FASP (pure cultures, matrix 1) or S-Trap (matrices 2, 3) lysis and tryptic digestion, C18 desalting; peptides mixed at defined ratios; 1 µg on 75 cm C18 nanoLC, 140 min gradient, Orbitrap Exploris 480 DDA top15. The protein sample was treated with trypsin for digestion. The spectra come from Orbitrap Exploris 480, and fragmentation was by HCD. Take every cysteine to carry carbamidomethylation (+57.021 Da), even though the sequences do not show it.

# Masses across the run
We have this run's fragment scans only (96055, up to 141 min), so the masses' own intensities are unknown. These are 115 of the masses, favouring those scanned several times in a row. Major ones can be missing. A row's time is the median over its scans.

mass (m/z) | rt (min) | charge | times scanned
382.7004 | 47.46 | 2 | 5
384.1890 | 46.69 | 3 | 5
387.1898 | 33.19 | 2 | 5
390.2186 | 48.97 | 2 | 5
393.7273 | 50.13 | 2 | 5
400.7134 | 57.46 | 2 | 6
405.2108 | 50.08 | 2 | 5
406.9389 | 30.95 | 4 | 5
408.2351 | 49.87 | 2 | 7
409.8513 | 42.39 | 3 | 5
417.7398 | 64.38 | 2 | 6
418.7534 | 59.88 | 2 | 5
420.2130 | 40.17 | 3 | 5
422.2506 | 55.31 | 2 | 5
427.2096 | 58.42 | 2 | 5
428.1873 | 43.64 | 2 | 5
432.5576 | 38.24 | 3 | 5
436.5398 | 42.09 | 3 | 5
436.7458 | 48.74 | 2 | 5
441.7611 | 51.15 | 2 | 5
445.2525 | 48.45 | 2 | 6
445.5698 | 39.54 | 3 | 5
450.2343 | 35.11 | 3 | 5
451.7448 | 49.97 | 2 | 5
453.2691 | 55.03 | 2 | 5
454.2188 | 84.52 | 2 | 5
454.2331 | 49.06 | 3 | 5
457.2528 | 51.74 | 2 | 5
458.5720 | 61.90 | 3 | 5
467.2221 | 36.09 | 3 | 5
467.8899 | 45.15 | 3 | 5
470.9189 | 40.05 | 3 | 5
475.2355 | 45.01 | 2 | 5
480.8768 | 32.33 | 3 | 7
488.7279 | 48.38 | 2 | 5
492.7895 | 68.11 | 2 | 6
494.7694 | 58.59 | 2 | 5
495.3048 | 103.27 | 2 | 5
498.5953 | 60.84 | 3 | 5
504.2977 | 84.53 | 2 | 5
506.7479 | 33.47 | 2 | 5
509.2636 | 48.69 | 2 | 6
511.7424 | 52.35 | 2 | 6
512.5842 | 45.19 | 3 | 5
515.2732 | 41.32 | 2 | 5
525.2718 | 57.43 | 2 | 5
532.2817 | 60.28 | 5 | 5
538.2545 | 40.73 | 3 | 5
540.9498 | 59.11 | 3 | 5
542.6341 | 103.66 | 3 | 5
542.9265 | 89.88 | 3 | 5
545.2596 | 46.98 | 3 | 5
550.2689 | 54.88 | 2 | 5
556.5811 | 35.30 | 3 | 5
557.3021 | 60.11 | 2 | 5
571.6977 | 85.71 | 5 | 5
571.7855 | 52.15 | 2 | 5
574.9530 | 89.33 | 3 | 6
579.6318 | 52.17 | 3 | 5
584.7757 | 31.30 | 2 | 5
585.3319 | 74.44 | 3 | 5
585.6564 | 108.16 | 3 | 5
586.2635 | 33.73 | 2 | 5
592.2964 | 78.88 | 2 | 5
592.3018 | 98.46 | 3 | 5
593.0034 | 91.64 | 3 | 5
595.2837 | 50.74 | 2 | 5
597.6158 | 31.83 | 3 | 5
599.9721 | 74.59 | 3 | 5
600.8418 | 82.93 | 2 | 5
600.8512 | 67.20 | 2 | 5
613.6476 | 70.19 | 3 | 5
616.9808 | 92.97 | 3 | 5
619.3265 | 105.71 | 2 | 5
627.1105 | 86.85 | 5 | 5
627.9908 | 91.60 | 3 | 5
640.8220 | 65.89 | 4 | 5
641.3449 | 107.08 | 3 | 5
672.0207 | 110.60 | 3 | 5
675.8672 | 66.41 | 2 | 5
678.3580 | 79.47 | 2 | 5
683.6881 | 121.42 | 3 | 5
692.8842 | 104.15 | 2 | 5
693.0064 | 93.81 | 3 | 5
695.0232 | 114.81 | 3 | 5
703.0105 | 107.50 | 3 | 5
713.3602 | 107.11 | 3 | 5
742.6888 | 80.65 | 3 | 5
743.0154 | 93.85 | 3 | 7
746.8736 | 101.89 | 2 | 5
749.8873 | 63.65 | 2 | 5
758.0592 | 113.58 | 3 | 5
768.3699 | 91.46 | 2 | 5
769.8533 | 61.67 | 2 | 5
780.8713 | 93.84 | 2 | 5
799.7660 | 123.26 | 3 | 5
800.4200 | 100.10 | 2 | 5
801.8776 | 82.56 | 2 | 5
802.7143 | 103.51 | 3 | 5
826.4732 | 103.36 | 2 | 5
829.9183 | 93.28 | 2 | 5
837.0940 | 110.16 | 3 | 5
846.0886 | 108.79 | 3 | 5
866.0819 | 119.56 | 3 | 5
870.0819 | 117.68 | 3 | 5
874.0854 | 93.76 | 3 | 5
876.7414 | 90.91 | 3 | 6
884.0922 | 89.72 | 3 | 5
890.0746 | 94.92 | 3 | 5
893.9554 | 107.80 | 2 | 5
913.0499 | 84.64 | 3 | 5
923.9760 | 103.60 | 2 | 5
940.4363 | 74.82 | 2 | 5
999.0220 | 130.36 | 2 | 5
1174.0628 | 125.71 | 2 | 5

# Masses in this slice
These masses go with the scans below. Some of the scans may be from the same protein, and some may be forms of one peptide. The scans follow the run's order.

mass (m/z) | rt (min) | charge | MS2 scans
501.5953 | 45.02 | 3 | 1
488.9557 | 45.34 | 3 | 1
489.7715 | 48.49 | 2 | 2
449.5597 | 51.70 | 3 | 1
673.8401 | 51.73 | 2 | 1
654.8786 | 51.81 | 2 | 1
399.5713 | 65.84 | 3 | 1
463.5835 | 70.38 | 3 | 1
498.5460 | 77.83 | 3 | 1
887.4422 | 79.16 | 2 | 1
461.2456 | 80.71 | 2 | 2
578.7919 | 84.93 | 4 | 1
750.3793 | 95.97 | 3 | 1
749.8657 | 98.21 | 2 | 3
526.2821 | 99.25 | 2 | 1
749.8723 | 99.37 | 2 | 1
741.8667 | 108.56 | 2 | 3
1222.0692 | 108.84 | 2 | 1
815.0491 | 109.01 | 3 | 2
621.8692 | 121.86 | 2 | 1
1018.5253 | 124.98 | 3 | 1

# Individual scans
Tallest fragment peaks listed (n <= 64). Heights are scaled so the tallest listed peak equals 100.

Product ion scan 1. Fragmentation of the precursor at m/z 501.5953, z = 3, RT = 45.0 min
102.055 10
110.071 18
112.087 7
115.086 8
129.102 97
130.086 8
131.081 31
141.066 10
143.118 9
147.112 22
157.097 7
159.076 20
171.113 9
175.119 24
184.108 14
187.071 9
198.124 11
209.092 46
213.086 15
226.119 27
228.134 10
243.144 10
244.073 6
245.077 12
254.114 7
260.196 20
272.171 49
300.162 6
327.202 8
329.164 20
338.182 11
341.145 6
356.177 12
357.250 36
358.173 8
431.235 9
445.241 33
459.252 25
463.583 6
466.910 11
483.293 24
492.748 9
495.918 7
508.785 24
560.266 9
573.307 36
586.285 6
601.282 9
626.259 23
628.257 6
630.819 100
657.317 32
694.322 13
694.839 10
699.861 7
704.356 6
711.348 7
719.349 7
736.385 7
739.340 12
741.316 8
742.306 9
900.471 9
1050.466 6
Putative IDs: {"NKDEVPVNEFRR": "90%"}
Source protein: Isoleucine--tRNA ligase (ileS, Q1MKW8, Rhizobium johnstonii)
Interpreted peaks:
m/z 102.055: imm. E
m/z 112.087: imm. R-NH3
m/z 175.119: y1+
m/z 226.119: b2-NH3+
m/z 243.144: b2+
m/z 341.145: b3-NH3+
m/z 358.173: b3+
m/z 459.252: y7++
m/z 463.583: y11+++
m/z 495.918: prec-NH3+++
m/z 508.785: y8++
m/z 573.307: y9++
m/z 586.285: b5+
m/z 630.819: y10++
m/z 900.471: y7-NH3+

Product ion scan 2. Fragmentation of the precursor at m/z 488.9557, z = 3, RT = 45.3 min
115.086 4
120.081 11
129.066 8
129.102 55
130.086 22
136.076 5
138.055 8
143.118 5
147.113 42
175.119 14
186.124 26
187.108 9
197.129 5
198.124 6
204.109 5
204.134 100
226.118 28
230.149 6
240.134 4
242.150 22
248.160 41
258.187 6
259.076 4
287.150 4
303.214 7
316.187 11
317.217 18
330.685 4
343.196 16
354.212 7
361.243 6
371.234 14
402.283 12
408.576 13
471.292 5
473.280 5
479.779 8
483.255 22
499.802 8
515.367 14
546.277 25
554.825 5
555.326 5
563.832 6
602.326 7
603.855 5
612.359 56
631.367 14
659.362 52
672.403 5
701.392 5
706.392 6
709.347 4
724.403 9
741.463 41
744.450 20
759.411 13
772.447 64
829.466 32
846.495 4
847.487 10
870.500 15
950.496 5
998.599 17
Putative IDs: {"AGLPQKEPELVKR": "99%"}
Source protein: Isoleucine--tRNA ligase (ileS, Q1MKW8, Rhizobium johnstonii)
Interpreted peaks:
m/z 129.066: b2+
m/z 175.119: y1+
m/z 242.150: b3+
m/z 258.187: y4++
m/z 303.214: y2+
m/z 354.212: internal PQK
m/z 371.234: y6++
m/z 402.283: y3+
m/z 408.576: y10+++
m/z 483.255: internal PQKE
m/z 499.802: y8++
m/z 515.367: y4+
m/z 554.825: y9-H2O++
m/z 555.326: y9-H2O++ iso1
m/z 563.832: y9++
m/z 612.359: y10++
m/z 706.392: b7-H2O+
m/z 709.347: internal PQKEPE
m/z 724.403: b7+
m/z 741.463: y6+
m/z 870.500: y7+
m/z 950.496: b9+
m/z 998.599: y8+
Looks chimeric with: FRQNLLGK (2+), giving y1+ 147.113, y2+ 204.134, y3+ 317.217, b4+ 546.277, b5+ 659.362, y6+ 672.403, b6+ 772.447, b7+ 829.466

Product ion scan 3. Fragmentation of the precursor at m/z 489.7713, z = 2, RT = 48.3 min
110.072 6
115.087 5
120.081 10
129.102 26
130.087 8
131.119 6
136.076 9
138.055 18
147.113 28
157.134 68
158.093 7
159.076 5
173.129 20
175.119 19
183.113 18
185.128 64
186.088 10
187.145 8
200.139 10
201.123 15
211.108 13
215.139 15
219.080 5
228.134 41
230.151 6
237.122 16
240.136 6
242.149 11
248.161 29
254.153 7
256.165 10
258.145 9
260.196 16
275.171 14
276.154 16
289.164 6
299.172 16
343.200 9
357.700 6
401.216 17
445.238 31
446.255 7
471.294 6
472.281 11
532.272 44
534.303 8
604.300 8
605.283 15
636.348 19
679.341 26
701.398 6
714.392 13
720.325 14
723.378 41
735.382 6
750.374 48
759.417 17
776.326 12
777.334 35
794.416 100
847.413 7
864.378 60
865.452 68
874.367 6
Putative IDs: {"IAASGQLYR": "99%"}
Source protein: Isoleucine--tRNA ligase (ileS, Q1MKW8, Rhizobium johnstonii)
Interpreted peaks:
m/z 136.076: imm. Y
m/z 157.134: a2+
m/z 158.093: y1-NH3+
m/z 175.119: y1+
m/z 185.128: b2+
m/z 256.165: b3+
m/z 343.200: b4+
m/z 636.348: y5+
m/z 723.378: y6+
m/z 794.416: y7+
m/z 865.452: y8+
Looks chimeric with: LNAFSPNSK (2+), giving y1+ 147.113, b2+ 228.134, b3+ 299.172, y4+ 445.238, y5+ 532.272, y6+ 679.341, y7+ 750.374

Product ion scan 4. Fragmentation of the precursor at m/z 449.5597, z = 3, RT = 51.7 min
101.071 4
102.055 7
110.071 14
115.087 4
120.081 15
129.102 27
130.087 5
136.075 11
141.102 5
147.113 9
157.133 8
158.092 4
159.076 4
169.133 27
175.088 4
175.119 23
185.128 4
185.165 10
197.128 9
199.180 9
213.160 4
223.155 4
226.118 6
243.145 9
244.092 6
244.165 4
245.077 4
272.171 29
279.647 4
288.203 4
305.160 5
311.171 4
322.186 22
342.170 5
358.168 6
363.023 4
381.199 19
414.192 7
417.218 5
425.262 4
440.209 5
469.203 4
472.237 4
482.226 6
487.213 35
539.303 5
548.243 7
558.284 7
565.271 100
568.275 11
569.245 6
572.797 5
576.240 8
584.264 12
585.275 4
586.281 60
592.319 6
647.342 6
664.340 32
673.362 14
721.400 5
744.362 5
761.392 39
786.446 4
Against scan 1, this peptide measures about 156.11 Da lighter. Recurring here: that scan's b2+, b3+, b5+ and y1+. Moved by the same mass, divided by the ion's charge: that scan's y7++ to 381.199 (y6++ here).
Putative IDs: {"NKDEVPVNEFR": "99%"}
Source protein: Isoleucine--tRNA ligase (ileS, Q1MKW8, Rhizobium johnstonii)
Interpreted peaks:
m/z 102.055: imm. E
m/z 120.081: imm. F
m/z 158.092: y1-NH3+
m/z 169.133: internal VP-CO
m/z 175.119: y1+
m/z 197.128: internal VP
m/z 226.118: y3++
m/z 243.145: b2+
m/z 244.092: internal NE
m/z 245.077: internal DE
m/z 305.160: y2-NH3+
m/z 311.171: internal PVN
m/z 322.186: y2+
m/z 342.170: b6++
m/z 358.168: b3+
m/z 381.199: y6++
m/z 440.209: b8-NH3++
m/z 469.203: b4-H2O+
m/z 472.237: internal KDEV
m/z 487.213: b4+
m/z 548.243: y4-NH3+
m/z 558.284: a5+
m/z 565.271: y4+
m/z 568.275: b5-H2O+
m/z 586.281: b5+
m/z 664.340: y5+
m/z 744.362: y6-NH3+
m/z 761.392: y6+

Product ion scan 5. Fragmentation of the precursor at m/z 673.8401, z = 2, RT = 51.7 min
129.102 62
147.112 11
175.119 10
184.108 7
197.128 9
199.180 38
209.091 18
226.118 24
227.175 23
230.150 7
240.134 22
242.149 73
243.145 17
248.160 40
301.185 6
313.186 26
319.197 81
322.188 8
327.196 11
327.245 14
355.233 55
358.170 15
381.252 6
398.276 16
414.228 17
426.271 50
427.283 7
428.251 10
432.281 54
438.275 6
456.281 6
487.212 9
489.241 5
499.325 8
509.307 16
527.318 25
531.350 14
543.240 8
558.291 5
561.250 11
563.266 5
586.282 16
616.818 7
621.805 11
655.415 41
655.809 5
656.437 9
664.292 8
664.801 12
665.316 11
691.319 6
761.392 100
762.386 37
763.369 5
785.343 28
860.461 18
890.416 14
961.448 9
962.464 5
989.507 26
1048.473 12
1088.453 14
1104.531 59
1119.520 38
The same neutral mass as scan 4, in a different charge state and at about the same time. Recurring here: that scan's b2+, b3+, b4+, b5+, y1+, y2+ and y6+.
Putative IDs: {"NKDEVPVNEFR": "99%"}
Source protein: Isoleucine--tRNA ligase (ileS, Q1MKW8, Rhizobium johnstonii)
Interpreted peaks:
m/z 175.119: y1+
m/z 226.118: b2-NH3+
m/z 243.145: b2+
m/z 322.188: y2+
m/z 358.170: b3+
m/z 487.212: b4+
m/z 558.291: a5+
m/z 586.282: b5+
m/z 616.818: y10++
m/z 761.392: y6+
m/z 860.461: y7+
m/z 989.507: y8+
m/z 1104.531: y9+
Looks chimeric with: IIASAQAQMQER (2+), giving b2+ 227.175, b5+ 456.281, y5+ 691.319, y7+ 890.416, y8+ 961.448, y10+ 1119.520

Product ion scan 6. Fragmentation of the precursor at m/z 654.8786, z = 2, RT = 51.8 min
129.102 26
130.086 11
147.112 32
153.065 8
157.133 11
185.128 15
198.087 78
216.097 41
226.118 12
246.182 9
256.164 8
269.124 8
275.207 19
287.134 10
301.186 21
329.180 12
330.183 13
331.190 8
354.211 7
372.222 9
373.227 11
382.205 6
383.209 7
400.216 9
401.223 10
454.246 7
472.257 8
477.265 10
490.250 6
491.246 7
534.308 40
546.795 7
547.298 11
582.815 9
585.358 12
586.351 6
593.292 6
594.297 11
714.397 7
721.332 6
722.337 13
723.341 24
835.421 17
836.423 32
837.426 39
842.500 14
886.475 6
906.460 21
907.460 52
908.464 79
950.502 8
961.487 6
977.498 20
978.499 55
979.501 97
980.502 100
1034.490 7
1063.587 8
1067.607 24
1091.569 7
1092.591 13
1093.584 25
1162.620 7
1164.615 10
Relative to scan 2, this peptide measures about 156.10 Da lighter. The peaks in common include scan 2's b9+. Moved by the same mass: that scan's y2+ to 147.112 (y1+ here), y3+ to 246.182 (y2+ here), y6+ to 585.358 (y5+ here), y7+ to 714.397 (y6+ here), y8+ to 842.500 (y7+ here).
Putative IDs: {"AGLPQKEPELVK": "90%"}
Source protein: Isoleucine--tRNA ligase (ileS, Q1MKW8, Rhizobium johnstonii)
Interpreted peaks:
m/z 129.102: y1-H2O+
m/z 130.086: y1-NH3+
m/z 147.112: y1+
m/z 246.182: y2+
m/z 477.265: y8-NH3++
m/z 534.308: y9++
m/z 585.358: y5+
m/z 714.397: y6+
m/z 842.500: y7+
m/z 950.502: b9+
m/z 1063.587: b10+
m/z 1067.607: y9+

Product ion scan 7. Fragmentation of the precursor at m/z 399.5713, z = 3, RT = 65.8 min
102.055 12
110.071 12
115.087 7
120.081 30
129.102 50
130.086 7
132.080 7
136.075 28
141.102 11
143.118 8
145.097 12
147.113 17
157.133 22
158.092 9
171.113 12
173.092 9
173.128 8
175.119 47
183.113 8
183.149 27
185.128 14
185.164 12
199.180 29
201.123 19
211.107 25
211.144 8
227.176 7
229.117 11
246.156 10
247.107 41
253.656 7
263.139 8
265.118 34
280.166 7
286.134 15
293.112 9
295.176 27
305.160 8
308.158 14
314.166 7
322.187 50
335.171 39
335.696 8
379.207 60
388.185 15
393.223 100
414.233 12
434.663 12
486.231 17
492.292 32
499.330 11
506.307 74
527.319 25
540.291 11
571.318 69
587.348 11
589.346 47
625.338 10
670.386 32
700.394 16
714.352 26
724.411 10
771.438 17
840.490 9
Putative IDs: {"KIDGIPGLLDR": "70%"}
Source protein: 2-dehydro-3-deoxy-D-gluconate 5-dehydrogenase (kduD, A0A9Q6ZIN6, Escherichia coli), if the peptide is right
Interpreted peaks:
m/z 158.092: y1-NH3+
m/z 175.119: y1+
m/z 335.696: y6++
m/z 414.233: b4+
m/z 527.319: b5+
m/z 670.386: y6+
m/z 840.490: y8+

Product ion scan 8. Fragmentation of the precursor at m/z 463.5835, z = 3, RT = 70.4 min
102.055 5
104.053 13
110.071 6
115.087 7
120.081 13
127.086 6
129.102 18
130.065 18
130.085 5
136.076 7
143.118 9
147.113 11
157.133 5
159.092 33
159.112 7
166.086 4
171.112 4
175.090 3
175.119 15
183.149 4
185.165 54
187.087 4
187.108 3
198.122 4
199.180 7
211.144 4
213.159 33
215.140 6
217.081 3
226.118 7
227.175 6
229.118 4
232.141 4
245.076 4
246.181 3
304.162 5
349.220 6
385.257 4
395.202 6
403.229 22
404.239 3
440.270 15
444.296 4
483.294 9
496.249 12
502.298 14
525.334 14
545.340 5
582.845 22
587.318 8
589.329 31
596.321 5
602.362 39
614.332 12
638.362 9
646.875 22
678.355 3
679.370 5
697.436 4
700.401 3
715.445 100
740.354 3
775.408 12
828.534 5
Putative IDs: {"GSKPIMWSVVER": "99%"}
Source protein: Isoleucine--tRNA ligase (ileS, Q1MKW8, Rhizobium johnstonii)
Interpreted peaks:
m/z 102.055: imm. E
m/z 104.053: imm. M
m/z 159.092: imm. W
m/z 175.119: y1+
m/z 304.162: y2+
m/z 403.229: y3+
m/z 483.294: b5+
m/z 502.298: y4+
m/z 589.329: y5+
m/z 596.321: b6-H2O+
m/z 614.332: b6+
m/z 775.408: y6+
Looks chimeric with: VILGTVAVR (2+), giving b2+ 213.159, y4+ 444.296, y5+ 545.340, y6+ 602.362, y7+ 715.445, y8+ 828.534

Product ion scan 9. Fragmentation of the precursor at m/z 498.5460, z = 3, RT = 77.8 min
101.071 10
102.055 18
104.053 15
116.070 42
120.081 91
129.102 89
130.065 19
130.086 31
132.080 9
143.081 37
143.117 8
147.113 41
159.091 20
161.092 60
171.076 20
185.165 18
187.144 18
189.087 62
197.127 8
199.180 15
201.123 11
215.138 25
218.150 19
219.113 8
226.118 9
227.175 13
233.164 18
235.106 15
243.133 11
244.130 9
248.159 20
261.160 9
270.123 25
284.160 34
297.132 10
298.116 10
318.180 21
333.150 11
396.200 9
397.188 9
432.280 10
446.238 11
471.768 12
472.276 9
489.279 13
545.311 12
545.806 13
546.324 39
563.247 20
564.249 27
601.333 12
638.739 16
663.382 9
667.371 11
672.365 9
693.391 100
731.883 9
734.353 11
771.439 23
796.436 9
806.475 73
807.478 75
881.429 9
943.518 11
Putative IDs: unidentified

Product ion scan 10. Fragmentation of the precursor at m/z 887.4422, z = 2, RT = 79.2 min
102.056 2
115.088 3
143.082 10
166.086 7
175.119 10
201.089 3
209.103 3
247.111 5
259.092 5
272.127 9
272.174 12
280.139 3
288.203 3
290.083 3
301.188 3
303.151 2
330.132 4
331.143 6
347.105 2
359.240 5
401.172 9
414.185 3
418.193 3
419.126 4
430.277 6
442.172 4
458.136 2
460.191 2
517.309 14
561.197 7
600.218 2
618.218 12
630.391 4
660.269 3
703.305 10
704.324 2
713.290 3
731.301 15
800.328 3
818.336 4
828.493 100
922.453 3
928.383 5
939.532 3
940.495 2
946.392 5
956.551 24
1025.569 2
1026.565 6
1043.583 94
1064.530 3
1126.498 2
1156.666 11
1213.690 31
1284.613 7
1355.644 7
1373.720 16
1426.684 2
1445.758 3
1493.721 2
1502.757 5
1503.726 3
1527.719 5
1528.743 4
Putative IDs: {"AAEECGISQPTLSAAIR": "99%"}
Source protein: HTH-type transcriptional regulator TtuA (RL4394, Q1MB04, Rhizobium johnstonii)
Interpreted peaks:
m/z 102.056: imm. E
m/z 115.088: a2+
m/z 143.082: b2+
m/z 175.119: y1+
m/z 201.089: internal AE
m/z 259.092: internal EE
m/z 272.127: b3+
m/z 288.203: y2+
m/z 290.083: internal EC
m/z 330.132: internal AEE
m/z 331.143: internal CGI
m/z 359.240: y3+
m/z 419.126: internal EEC
m/z 430.277: y4+
m/z 517.309: y5+
m/z 561.197: b5+
m/z 618.218: b6+
m/z 630.391: y6+
m/z 703.305: a7+
m/z 713.290: b7-H2O+
m/z 731.301: b7+
m/z 800.328: b8-H2O+
m/z 818.336: b8+
m/z 828.493: y8+
m/z 928.383: b9-H2O+
m/z 939.532: y9-NH3+
m/z 946.392: b9+
m/z 956.551: y9+
m/z 1025.569: y10-H2O+
m/z 1026.565: y10-NH3+
m/z 1043.583: y10+
m/z 1156.666: y11+
m/z 1213.690: y12+
m/z 1373.720: y13+
m/z 1502.757: y14+

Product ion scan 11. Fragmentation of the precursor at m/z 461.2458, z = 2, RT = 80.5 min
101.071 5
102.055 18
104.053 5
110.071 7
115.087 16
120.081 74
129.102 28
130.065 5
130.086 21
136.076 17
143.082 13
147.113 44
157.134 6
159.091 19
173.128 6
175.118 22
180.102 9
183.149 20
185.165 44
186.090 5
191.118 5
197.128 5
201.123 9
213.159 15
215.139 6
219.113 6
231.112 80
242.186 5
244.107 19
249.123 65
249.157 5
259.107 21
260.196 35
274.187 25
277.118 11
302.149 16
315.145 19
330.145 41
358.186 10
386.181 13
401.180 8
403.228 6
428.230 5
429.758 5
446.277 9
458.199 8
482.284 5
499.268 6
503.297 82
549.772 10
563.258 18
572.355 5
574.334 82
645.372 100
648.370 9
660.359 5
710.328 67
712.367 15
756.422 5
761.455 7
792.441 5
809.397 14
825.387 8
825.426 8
Putative IDs: {"EFAAGWIK": "99%"}
Source protein: Isoleucine--tRNA ligase (ileS, Q1MKW8, Rhizobium johnstonii)
Interpreted peaks:
m/z 102.055: a1+
m/z 115.087: internal AA-CO
m/z 120.081: imm. F
m/z 129.102: y1-H2O+
m/z 130.086: y1-NH3+
m/z 143.082: internal AA
m/z 147.113: y1+
m/z 159.091: imm. W
m/z 191.118: internal FA-CO
m/z 219.113: internal FA
m/z 242.186: y2-H2O+
m/z 244.107: internal GW
m/z 249.123: a2+
m/z 259.107: b2-H2O+
m/z 260.196: y2+
m/z 277.118: b2+
m/z 315.145: internal AGW
m/z 330.145: b3-H2O+
m/z 386.181: internal AAGW
m/z 401.180: b4-H2O+
m/z 428.230: internal AGWI
m/z 446.277: y3+
m/z 458.199: b5-H2O+
m/z 503.297: y4+
m/z 574.334: y5+
m/z 645.372: y6+
m/z 792.441: y7+

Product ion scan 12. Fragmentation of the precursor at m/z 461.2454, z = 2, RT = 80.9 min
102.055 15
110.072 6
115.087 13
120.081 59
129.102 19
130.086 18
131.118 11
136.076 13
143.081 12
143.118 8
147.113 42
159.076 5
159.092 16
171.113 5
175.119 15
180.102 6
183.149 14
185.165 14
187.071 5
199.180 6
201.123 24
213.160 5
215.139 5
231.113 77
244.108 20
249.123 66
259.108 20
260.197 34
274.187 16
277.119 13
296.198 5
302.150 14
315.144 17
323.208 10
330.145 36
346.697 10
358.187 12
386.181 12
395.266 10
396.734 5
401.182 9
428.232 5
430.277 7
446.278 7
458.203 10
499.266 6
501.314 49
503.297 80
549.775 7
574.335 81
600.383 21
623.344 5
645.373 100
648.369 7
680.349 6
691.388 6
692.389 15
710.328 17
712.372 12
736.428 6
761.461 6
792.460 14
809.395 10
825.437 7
The same precursor as scan 11 and at about the same time. Shared peaks include scan 11's b2+, y1+, y2+, y3+, y4+, y5+ and y6+.
Putative IDs: {"EFAAGWIK": "99%"}
Source protein: Isoleucine--tRNA ligase (ileS, Q1MKW8, Rhizobium johnstonii)
Interpreted peaks:
m/z 102.055: a1+
m/z 115.087: internal AA-CO
m/z 120.081: imm. F
m/z 129.102: y1-H2O+
m/z 130.086: y1-NH3+
m/z 143.081: internal AA
m/z 147.113: y1+
m/z 159.092: imm. W
m/z 244.108: internal GW
m/z 249.123: a2+
m/z 259.108: b2-H2O+
m/z 260.197: y2+
m/z 277.119: b2+
m/z 315.144: internal AGW
m/z 330.145: b3-H2O+
m/z 386.181: internal AAGW
m/z 401.182: b4-H2O+
m/z 428.232: internal AGWI
m/z 446.278: y3+
m/z 458.203: b5-H2O+
m/z 503.297: y4+
m/z 574.335: y5+
m/z 645.373: y6+

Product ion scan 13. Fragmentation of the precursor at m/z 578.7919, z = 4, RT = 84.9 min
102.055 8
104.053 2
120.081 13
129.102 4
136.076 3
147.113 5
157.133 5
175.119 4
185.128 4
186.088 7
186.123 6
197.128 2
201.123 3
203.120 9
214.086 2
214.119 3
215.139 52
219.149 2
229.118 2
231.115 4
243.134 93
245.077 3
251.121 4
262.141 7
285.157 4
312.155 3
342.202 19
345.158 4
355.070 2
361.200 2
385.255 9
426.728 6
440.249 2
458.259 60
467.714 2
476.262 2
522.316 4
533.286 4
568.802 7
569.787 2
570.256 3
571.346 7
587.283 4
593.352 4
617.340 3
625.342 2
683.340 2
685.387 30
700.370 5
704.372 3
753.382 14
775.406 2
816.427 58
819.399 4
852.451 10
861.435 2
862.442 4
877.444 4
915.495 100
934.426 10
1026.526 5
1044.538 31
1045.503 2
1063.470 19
Putative IDs: {"FVRDVSDDELANVVCAHPLR": "99%"}
Source protein: Isoleucine--tRNA ligase (ileS, Q1MKW8, Rhizobium johnstonii)
Interpreted peaks:
m/z 102.055: imm. E
m/z 120.081: imm. F
m/z 175.119: y1+
m/z 219.149: a2+
m/z 385.255: y3+
m/z 426.728: y7++
m/z 467.714: b8++
m/z 476.262: y8++
m/z 522.316: y4+
m/z 533.286: y9++
m/z 568.802: y10++
m/z 593.352: y5+
m/z 617.340: b5+
m/z 625.342: y11++
m/z 704.372: b6+
m/z 753.382: y6+
m/z 819.399: b7+
m/z 852.451: y7+
m/z 934.426: b8+
m/z 1063.470: b9+
Looks chimeric with: IEVMNIPVDK (2+), giving y1+ 147.113, b2+ 243.134, y2+ 262.141, b3+ 342.202, y4+ 458.259, y5+ 571.346, b5+ 587.283, y6+ 685.387, b6+ 700.370, y7+ 816.427, y8+ 915.495, y9+ 1044.538

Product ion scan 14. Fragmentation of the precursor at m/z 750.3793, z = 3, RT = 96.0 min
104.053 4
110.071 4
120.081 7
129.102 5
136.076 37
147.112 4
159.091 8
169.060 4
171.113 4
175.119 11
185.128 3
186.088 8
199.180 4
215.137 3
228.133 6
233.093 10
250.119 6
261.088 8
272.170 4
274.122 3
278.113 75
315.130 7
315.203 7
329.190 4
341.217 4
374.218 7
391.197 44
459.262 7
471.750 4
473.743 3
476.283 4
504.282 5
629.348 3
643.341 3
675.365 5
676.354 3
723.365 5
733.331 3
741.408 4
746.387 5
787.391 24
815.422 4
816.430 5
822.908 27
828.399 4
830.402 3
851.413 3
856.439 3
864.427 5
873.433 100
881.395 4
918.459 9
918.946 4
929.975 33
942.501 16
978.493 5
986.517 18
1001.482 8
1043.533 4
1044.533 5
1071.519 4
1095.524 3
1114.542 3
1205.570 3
Putative IDs: {"YNLITAAGSPLSDRDNVTWR": "99%"}
Source protein: HTH-type transcriptional regulator TtuA (RL4394, Q1MB04, Rhizobium johnstonii)
Interpreted peaks:
m/z 136.076: imm. Y
m/z 159.091: imm. W
m/z 175.119: y1+
m/z 215.137: internal IT
m/z 228.133: internal NL
m/z 250.119: a2+
m/z 261.088: b2-NH3+
m/z 278.113: b2+
m/z 341.217: internal NLI
m/z 391.197: b3+
m/z 473.743: y7++
m/z 504.282: b4+
m/z 723.365: y12++
m/z 787.391: y14++
m/z 822.908: y15++
m/z 864.427: y16-H2O++
m/z 873.433: y16++
m/z 929.975: y17++
m/z 986.517: y18++
m/z 1043.533: y19++

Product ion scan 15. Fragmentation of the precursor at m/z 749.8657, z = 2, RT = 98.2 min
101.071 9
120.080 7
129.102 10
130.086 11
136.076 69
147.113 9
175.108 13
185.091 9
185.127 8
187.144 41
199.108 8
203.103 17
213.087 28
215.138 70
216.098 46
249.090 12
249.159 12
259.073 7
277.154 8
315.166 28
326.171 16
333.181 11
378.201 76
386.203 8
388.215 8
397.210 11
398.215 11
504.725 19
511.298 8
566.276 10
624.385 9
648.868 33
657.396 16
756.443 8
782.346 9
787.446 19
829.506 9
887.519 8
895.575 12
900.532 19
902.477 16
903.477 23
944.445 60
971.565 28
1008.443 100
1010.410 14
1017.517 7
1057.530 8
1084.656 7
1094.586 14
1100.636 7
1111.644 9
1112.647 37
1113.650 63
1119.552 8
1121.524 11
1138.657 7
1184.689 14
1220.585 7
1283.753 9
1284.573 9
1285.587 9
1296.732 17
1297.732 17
Putative IDs: {"TLYLPETDFPM[Oxidation]R": "90%"}
Source protein: Isoleucine--tRNA ligase (ileS, Q1MKW8, Rhizobium johnstonii)
Interpreted peaks:
m/z 120.080: imm. F
m/z 136.076: imm. Y
m/z 187.144: a2+
m/z 215.138: b2+
m/z 378.201: b3+
m/z 504.725: y8++
m/z 566.276: y4+
m/z 782.346: y6+
m/z 944.445: y8-CH4SO+
m/z 1008.443: y8+
m/z 1057.530: y9-CH4SO+
m/z 1121.524: y9+
m/z 1220.585: y10-CH4SO+
Looks chimeric with: TTPDIALYLLNHK (2+), giving y1+ 147.113, b2+ 203.103, y3+ 398.215, y4+ 511.298, y5+ 624.385, y6+ 787.446, y7+ 900.532, y8+ 971.565, y11+ 1296.732

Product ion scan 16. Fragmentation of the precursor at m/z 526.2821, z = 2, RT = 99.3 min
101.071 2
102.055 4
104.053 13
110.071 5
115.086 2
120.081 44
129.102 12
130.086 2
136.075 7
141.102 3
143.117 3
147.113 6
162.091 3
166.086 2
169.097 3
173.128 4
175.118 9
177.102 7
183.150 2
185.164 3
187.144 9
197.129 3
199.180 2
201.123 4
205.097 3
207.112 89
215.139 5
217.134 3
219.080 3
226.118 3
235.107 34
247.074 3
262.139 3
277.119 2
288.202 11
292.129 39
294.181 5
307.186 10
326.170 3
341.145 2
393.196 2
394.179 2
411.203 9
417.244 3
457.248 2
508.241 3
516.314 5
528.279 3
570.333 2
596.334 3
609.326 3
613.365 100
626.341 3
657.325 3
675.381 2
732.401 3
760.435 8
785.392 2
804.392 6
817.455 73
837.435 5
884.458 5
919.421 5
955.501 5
Putative IDs: {"SFGFPVEIR": "99%"}
Source protein: HTH-type transcriptional regulator TtuA (RL4394, Q1MB04, Rhizobium johnstonii)
Interpreted peaks:
m/z 102.055: imm. E
m/z 120.081: imm. F
m/z 175.118: y1+
m/z 177.102: internal FG-CO
m/z 197.129: internal PV
m/z 205.097: internal FG
m/z 207.112: a2+
m/z 235.107: b2+
m/z 288.202: y2+
m/z 292.129: b3+
m/z 307.186: y5++
m/z 326.170: internal PVE
m/z 417.244: y3+
m/z 516.314: y4+
m/z 596.334: y5-NH3+
m/z 613.365: y5+
m/z 760.435: y6+
m/z 817.455: y7+
Looks chimeric with: MDFEAYFK (2+), giving y1+ 147.113, b2+ 247.074, y2+ 294.181, y4+ 528.279, y5+ 657.325, y6+ 804.392, y7+ 919.421

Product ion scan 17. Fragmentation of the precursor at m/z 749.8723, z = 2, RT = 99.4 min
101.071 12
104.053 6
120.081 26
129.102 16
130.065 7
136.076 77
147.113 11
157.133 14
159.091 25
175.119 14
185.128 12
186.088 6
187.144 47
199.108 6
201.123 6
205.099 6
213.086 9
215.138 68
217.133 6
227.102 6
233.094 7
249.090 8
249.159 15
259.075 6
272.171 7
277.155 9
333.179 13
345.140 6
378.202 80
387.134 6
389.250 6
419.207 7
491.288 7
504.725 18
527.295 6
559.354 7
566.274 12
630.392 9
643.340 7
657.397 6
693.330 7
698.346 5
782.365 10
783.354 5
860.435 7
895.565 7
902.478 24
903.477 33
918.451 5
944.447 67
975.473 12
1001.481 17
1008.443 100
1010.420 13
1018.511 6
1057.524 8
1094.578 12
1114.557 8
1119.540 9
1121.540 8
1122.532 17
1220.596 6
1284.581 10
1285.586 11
Same precursor as scan 15. The peaks in common include that scan's b2+, b3+, y4+, y8+, y8++ and y9+.
Putative IDs: {"TLYLPETDFPM[Oxidation]R": "90%"}
Source protein: Isoleucine--tRNA ligase (ileS, Q1MKW8, Rhizobium johnstonii)
Interpreted peaks:
m/z 104.053: imm. M
m/z 120.081: imm. F
m/z 136.076: imm. Y
m/z 175.119: y1+
m/z 187.144: a2+
m/z 199.108: internal PE-CO
m/z 215.138: b2+
m/z 227.102: internal PE
m/z 249.159: internal LY-CO
m/z 277.155: internal LY
m/z 378.202: b3+
m/z 419.207: y3+
m/z 491.288: b4+
m/z 504.725: y8++
m/z 566.274: y4+
m/z 944.447: y8-CH4SO+
m/z 1008.443: y8+
m/z 1057.524: y9-CH4SO+
m/z 1121.540: y9+
m/z 1220.596: y10-CH4SO+
m/z 1284.581: y10+
m/z 1285.586: y10+ iso1

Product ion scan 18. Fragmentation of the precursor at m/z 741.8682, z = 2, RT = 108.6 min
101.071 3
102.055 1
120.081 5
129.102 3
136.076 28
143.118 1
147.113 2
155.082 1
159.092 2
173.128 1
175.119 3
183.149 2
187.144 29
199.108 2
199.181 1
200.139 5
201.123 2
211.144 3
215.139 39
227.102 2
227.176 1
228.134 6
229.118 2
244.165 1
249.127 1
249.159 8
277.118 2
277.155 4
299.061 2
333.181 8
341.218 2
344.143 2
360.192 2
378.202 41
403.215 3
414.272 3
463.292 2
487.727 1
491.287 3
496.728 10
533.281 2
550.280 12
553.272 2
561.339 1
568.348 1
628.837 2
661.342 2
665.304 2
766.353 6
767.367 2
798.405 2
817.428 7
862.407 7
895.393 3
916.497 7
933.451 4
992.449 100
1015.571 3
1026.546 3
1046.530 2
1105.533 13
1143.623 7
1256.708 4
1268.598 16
Against scan 15, this peptide measures about 15.99 Da lighter. The peaks in common include scan 15's b2+ and b3+. Shifted by that mass, divided by the ion's charge: that scan's y4+ to 550.280, y6+ to 766.353, y8+ to 992.449, y8++ to 496.728, y9+ to 1105.533.
Putative IDs: {"TLYLPETDFPMR": "99%"}
Source protein: Isoleucine--tRNA ligase (ileS, Q1MKW8, Rhizobium johnstonii)
Interpreted peaks:
m/z 102.055: imm. E
m/z 120.081: imm. F
m/z 136.076: imm. Y
m/z 175.119: y1+
m/z 183.149: internal LP-CO
m/z 187.144: a2+
m/z 199.108: internal PE-CO
m/z 211.144: internal LP
m/z 215.139: b2+
m/z 227.102: internal PE
m/z 249.159: internal LY-CO
m/z 277.155: internal LY
m/z 360.192: b3-H2O+
m/z 378.202: b3+
m/z 403.215: y3+
m/z 463.292: a4+
m/z 487.727: y8-H2O++
m/z 491.287: b4+
m/z 496.728: y8++
m/z 550.280: y4+
m/z 553.272: y9++
m/z 665.304: y5+
m/z 766.353: y6+
m/z 895.393: y7+
m/z 933.451: b8+
m/z 992.449: y8+
m/z 1105.533: y9+
m/z 1268.598: y10+
Looks chimeric with: NIIGAVVGVQPFGGR (2+), giving b2+ 228.134, b3+ 341.218, y5+ 533.281, b6+ 568.348, y6+ 661.342, y8+ 817.428, y9+ 916.497, y10+ 1015.571, y12+ 1143.623, y13+ 1256.708

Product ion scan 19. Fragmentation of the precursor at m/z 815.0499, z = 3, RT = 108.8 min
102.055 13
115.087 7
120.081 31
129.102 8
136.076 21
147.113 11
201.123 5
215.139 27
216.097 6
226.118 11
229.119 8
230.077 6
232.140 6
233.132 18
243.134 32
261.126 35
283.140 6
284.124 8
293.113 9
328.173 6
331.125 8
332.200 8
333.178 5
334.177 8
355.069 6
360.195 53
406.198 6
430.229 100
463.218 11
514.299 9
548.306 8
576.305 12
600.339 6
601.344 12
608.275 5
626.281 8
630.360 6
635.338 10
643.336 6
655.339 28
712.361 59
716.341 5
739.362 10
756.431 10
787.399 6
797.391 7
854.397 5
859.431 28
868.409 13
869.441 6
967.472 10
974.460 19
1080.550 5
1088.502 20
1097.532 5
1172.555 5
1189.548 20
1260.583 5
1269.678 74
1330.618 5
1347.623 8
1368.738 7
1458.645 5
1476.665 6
Putative IDs: {"LEYGLYEVESATNDFGPQPGEK": "99%"}
Source protein: Isoleucine--tRNA ligase (ileS, Q1MKW8, Rhizobium johnstonii)
Interpreted peaks:
m/z 102.055: imm. E
m/z 120.081: imm. F
m/z 129.102: y1-H2O+
m/z 136.076: imm. Y
m/z 147.113: y1+
m/z 201.123: internal EV-CO
m/z 215.139: a2+
m/z 216.097: internal TN
m/z 226.118: internal PQ
m/z 229.119: internal EV
m/z 230.077: internal ND
m/z 243.134: b2+
m/z 283.140: internal GPQ
m/z 284.124: internal PGE
m/z 293.113: internal EY
m/z 328.173: y6++
m/z 331.125: internal TND
m/z 333.178: y3+
m/z 334.177: internal YGL
m/z 406.198: b3+
m/z 430.229: y4+
m/z 463.218: b4+
m/z 548.306: a5+
m/z 576.305: b5+
m/z 655.339: y6+
m/z 712.361: y7+
m/z 739.362: b6+
m/z 859.431: y8+
m/z 868.409: b7+
m/z 967.472: b8+
m/z 974.460: y9+
m/z 1088.502: y10+
m/z 1189.548: y11+
m/z 1260.583: y12+
m/z 1347.623: y13+
m/z 1458.645: y14-H2O+
m/z 1476.665: y14+

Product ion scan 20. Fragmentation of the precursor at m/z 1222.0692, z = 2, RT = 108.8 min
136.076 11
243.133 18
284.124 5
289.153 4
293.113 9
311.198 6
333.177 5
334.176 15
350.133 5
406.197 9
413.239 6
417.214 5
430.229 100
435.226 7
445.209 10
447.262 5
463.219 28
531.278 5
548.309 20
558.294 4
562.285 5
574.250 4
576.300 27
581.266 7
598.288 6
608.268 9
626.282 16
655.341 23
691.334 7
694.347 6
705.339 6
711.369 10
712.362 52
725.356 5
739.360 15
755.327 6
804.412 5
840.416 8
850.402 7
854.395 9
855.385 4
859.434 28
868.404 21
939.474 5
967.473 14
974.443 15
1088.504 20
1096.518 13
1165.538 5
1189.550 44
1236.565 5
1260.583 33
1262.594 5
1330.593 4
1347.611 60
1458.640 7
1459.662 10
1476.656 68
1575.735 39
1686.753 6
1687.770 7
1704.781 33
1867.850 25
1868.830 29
Same neutral mass as scan 19, in a different charge state and at about the same time. Shared peaks include scan 19's y7+, y8+, y9+, y10+, y11+, y12+, y13+ and y14+.
Putative IDs: {"LEYGLYEVESATNDFGPQPGEK": "99%"}
Source protein: Isoleucine--tRNA ligase (ileS, Q1MKW8, Rhizobium johnstonii)
Interpreted peaks:
m/z 136.076: imm. Y
m/z 243.133: b2+
m/z 284.124: internal PGE
m/z 293.113: internal EY
m/z 333.177: y3+
m/z 334.176: internal YGL
m/z 350.133: internal EYG
m/z 406.197: b3+
m/z 430.229: y4+
m/z 435.226: a4+
m/z 445.209: b4-H2O+
m/z 463.219: b4+
m/z 548.309: a5+
m/z 558.294: y5+
m/z 576.300: b5+
m/z 655.341: y6+
m/z 694.347: y7-H2O+
m/z 711.369: a6+
m/z 712.362: y7+
m/z 739.360: b6+
m/z 840.416: a7+
m/z 850.402: b7-H2O+
m/z 859.434: y8+
m/z 868.404: b7+
m/z 967.473: b8+
m/z 974.443: y9+
m/z 1088.504: y10+
m/z 1096.518: b9+
m/z 1165.538: y21++
m/z 1189.550: y11+
m/z 1236.565: b11-H2O+
m/z 1260.583: y12+
m/z 1330.593: y13-NH3+
m/z 1347.611: y13+
m/z 1458.640: y14-H2O+
m/z 1476.656: y14+
m/z 1575.735: y15+
m/z 1686.753: y16-H2O+
m/z 1687.770: y16-NH3+
m/z 1704.781: y16+
m/z 1867.850: y17+
m/z 1868.830: b17-NH3+

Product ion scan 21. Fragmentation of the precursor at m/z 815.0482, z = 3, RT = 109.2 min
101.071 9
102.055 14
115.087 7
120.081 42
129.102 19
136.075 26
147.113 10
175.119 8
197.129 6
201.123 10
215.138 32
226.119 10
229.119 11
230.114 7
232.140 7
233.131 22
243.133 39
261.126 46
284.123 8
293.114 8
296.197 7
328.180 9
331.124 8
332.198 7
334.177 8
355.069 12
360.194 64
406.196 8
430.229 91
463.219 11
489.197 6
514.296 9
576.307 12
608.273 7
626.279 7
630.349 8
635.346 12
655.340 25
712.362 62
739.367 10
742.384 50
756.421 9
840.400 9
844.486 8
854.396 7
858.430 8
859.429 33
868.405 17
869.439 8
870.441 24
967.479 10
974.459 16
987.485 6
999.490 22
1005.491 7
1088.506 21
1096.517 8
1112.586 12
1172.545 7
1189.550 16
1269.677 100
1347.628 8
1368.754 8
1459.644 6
Same neutral mass as scan 20, at another charge and at about the same time. The peaks in common include that scan's y4+, y6+, y7+, y8+, y9+, y10+, y11+ and y13+.
Putative IDs: {"LEYGLYEVESATNDFGPQPGEK": "99%"}
Source protein: Isoleucine--tRNA ligase (ileS, Q1MKW8, Rhizobium johnstonii)
Interpreted peaks:
m/z 101.071: imm. Q
m/z 102.055: imm. E
m/z 120.081: imm. F
m/z 129.102: y1-H2O+
m/z 136.075: imm. Y
m/z 147.113: y1+
m/z 201.123: internal EV-CO
m/z 215.138: a2+
m/z 226.119: internal PQ
m/z 229.119: internal EV
m/z 243.133: b2+
m/z 284.123: internal PGE
m/z 293.114: internal EY
m/z 328.180: y6++
m/z 331.124: internal TND
m/z 334.177: internal YGL
m/z 406.196: b3+
m/z 430.229: y4+
m/z 463.219: b4+
m/z 576.307: b5+
m/z 655.340: y6+
m/z 712.362: y7+
m/z 739.367: b6+
m/z 859.429: y8+
m/z 868.405: b7+
m/z 967.479: b8+
m/z 974.459: y9+
m/z 1088.506: y10+
m/z 1096.517: b9+
m/z 1189.550: y11+
m/z 1347.628: y13+
m/z 1459.644: y14-NH3+

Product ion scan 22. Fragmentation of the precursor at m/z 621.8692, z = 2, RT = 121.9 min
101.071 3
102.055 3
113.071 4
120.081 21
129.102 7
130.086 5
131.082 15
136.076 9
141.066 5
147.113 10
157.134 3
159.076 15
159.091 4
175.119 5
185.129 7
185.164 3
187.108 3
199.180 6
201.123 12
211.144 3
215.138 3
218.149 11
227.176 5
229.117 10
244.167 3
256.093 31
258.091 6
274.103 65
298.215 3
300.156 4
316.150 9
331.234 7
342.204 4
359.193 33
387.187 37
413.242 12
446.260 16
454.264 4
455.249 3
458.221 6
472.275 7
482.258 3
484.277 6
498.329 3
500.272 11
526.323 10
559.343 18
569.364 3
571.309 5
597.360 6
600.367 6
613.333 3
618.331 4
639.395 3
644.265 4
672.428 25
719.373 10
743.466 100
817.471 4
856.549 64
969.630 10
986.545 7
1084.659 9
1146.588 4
Putative IDs: {"ASDLIALLDLAK": "99%"}
Source protein: Precorrin-3b synthase (cobG, Q1M5A4, Rhizobium johnstonii)
Interpreted peaks:
m/z 129.102: y1-H2O+
m/z 130.086: y1-NH3+
m/z 131.082: a2+
m/z 141.066: b2-H2O+
m/z 147.113: y1+
m/z 157.134: internal IA-CO
m/z 159.076: b2+
m/z 185.129: internal IA
m/z 199.180: internal LI-CO
m/z 201.123: y2-NH3+
m/z 218.149: y2+
m/z 227.176: internal LI
m/z 229.117: internal DL
m/z 256.093: b3-H2O+
m/z 274.103: b3+
m/z 298.215: internal LIA
m/z 300.156: internal DLA
m/z 316.150: internal SDL
m/z 331.234: y3+
m/z 342.204: internal DLI
m/z 359.193: a4+
m/z 387.187: b4+
m/z 413.242: internal DLIA
m/z 446.260: y4+
m/z 472.275: a5+
m/z 482.258: b5-H2O+
m/z 500.272: b5+
m/z 559.343: y5+
m/z 571.309: b6+
m/z 672.428: y6+
m/z 743.466: y7+
m/z 856.549: y8+
m/z 969.630: y9+
m/z 1084.659: y10+

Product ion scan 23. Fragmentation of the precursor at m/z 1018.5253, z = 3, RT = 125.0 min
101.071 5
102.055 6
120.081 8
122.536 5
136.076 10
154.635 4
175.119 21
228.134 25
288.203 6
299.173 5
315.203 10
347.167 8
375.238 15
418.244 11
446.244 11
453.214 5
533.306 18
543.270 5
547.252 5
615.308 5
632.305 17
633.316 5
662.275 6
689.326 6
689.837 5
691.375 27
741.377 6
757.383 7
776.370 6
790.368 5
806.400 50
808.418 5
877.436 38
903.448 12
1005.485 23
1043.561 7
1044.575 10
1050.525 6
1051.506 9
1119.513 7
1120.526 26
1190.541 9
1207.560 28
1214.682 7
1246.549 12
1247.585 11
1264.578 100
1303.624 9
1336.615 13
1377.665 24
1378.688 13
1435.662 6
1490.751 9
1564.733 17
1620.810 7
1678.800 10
Putative IDs: no peptide assigned

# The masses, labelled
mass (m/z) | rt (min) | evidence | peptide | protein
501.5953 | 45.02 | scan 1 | NKDEVPVNEFRR | ileS
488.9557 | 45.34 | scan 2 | AGLPQKEPELVKR | ileS
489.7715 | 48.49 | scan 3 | IAASGQLYR | ileS
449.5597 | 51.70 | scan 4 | NKDEVPVNEFR | ileS
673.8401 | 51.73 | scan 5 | NKDEVPVNEFR | ileS
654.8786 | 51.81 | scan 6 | AGLPQKEPELVK | ileS
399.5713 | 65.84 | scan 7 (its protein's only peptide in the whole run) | KIDGIPGLLDR (uncertain) | kduD, if the peptide is right (rests on one peptide)
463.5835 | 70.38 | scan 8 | GSKPIMWSVVER | ileS
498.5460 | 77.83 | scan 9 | unassigned | -
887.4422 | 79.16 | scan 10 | AAEECGISQPTLSAAIR | HTH-type transcriptional regulator TtuA (Q1MB04)
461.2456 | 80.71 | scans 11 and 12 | EFAAGWIK | ileS
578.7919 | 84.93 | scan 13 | FVRDVSDDELANVVCAHPLR | ileS
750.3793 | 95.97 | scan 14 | YNLITAAGSPLSDRDNVTWR | HTH-type transcriptional regulator TtuA (Q1MB04)
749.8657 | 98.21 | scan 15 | TLYLPETDFPM[Oxidation]R | ileS
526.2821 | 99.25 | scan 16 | SFGFPVEIR | HTH-type transcriptional regulator TtuA (Q1MB04)
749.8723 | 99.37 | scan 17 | TLYLPETDFPM[Oxidation]R | ileS
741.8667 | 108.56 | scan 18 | TLYLPETDFPMR | ileS
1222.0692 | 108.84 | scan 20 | LEYGLYEVESATNDFGPQPGEK | ileS
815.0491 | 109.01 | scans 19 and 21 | LEYGLYEVESATNDFGPQPGEK | ileS
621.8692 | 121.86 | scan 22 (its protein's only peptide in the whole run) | ASDLIALLDLAK | cobG (rests on one peptide)
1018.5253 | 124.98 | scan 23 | unassigned | -

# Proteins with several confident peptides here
- Scans 1, 2, 3, 4, 5, 6, 8, 11, 12, 13, 15, 17, 18, 19, 20 and 21: 10 peptides of Isoleucine--tRNA ligase (ileS, Q1MKW8, Rhizobium johnstonii). These scans cover residues 13-37, 122-133, 137-144, 181-201, 278-299 and 320-339 of its 982 residues.
- Scans 10, 14 and 16: 3 peptides of HTH-type transcriptional regulator TtuA (RL4394, Q1MB04, Rhizobium johnstonii). These scans cover residues 20-36, 164-183 and 246-254 of its 297 residues.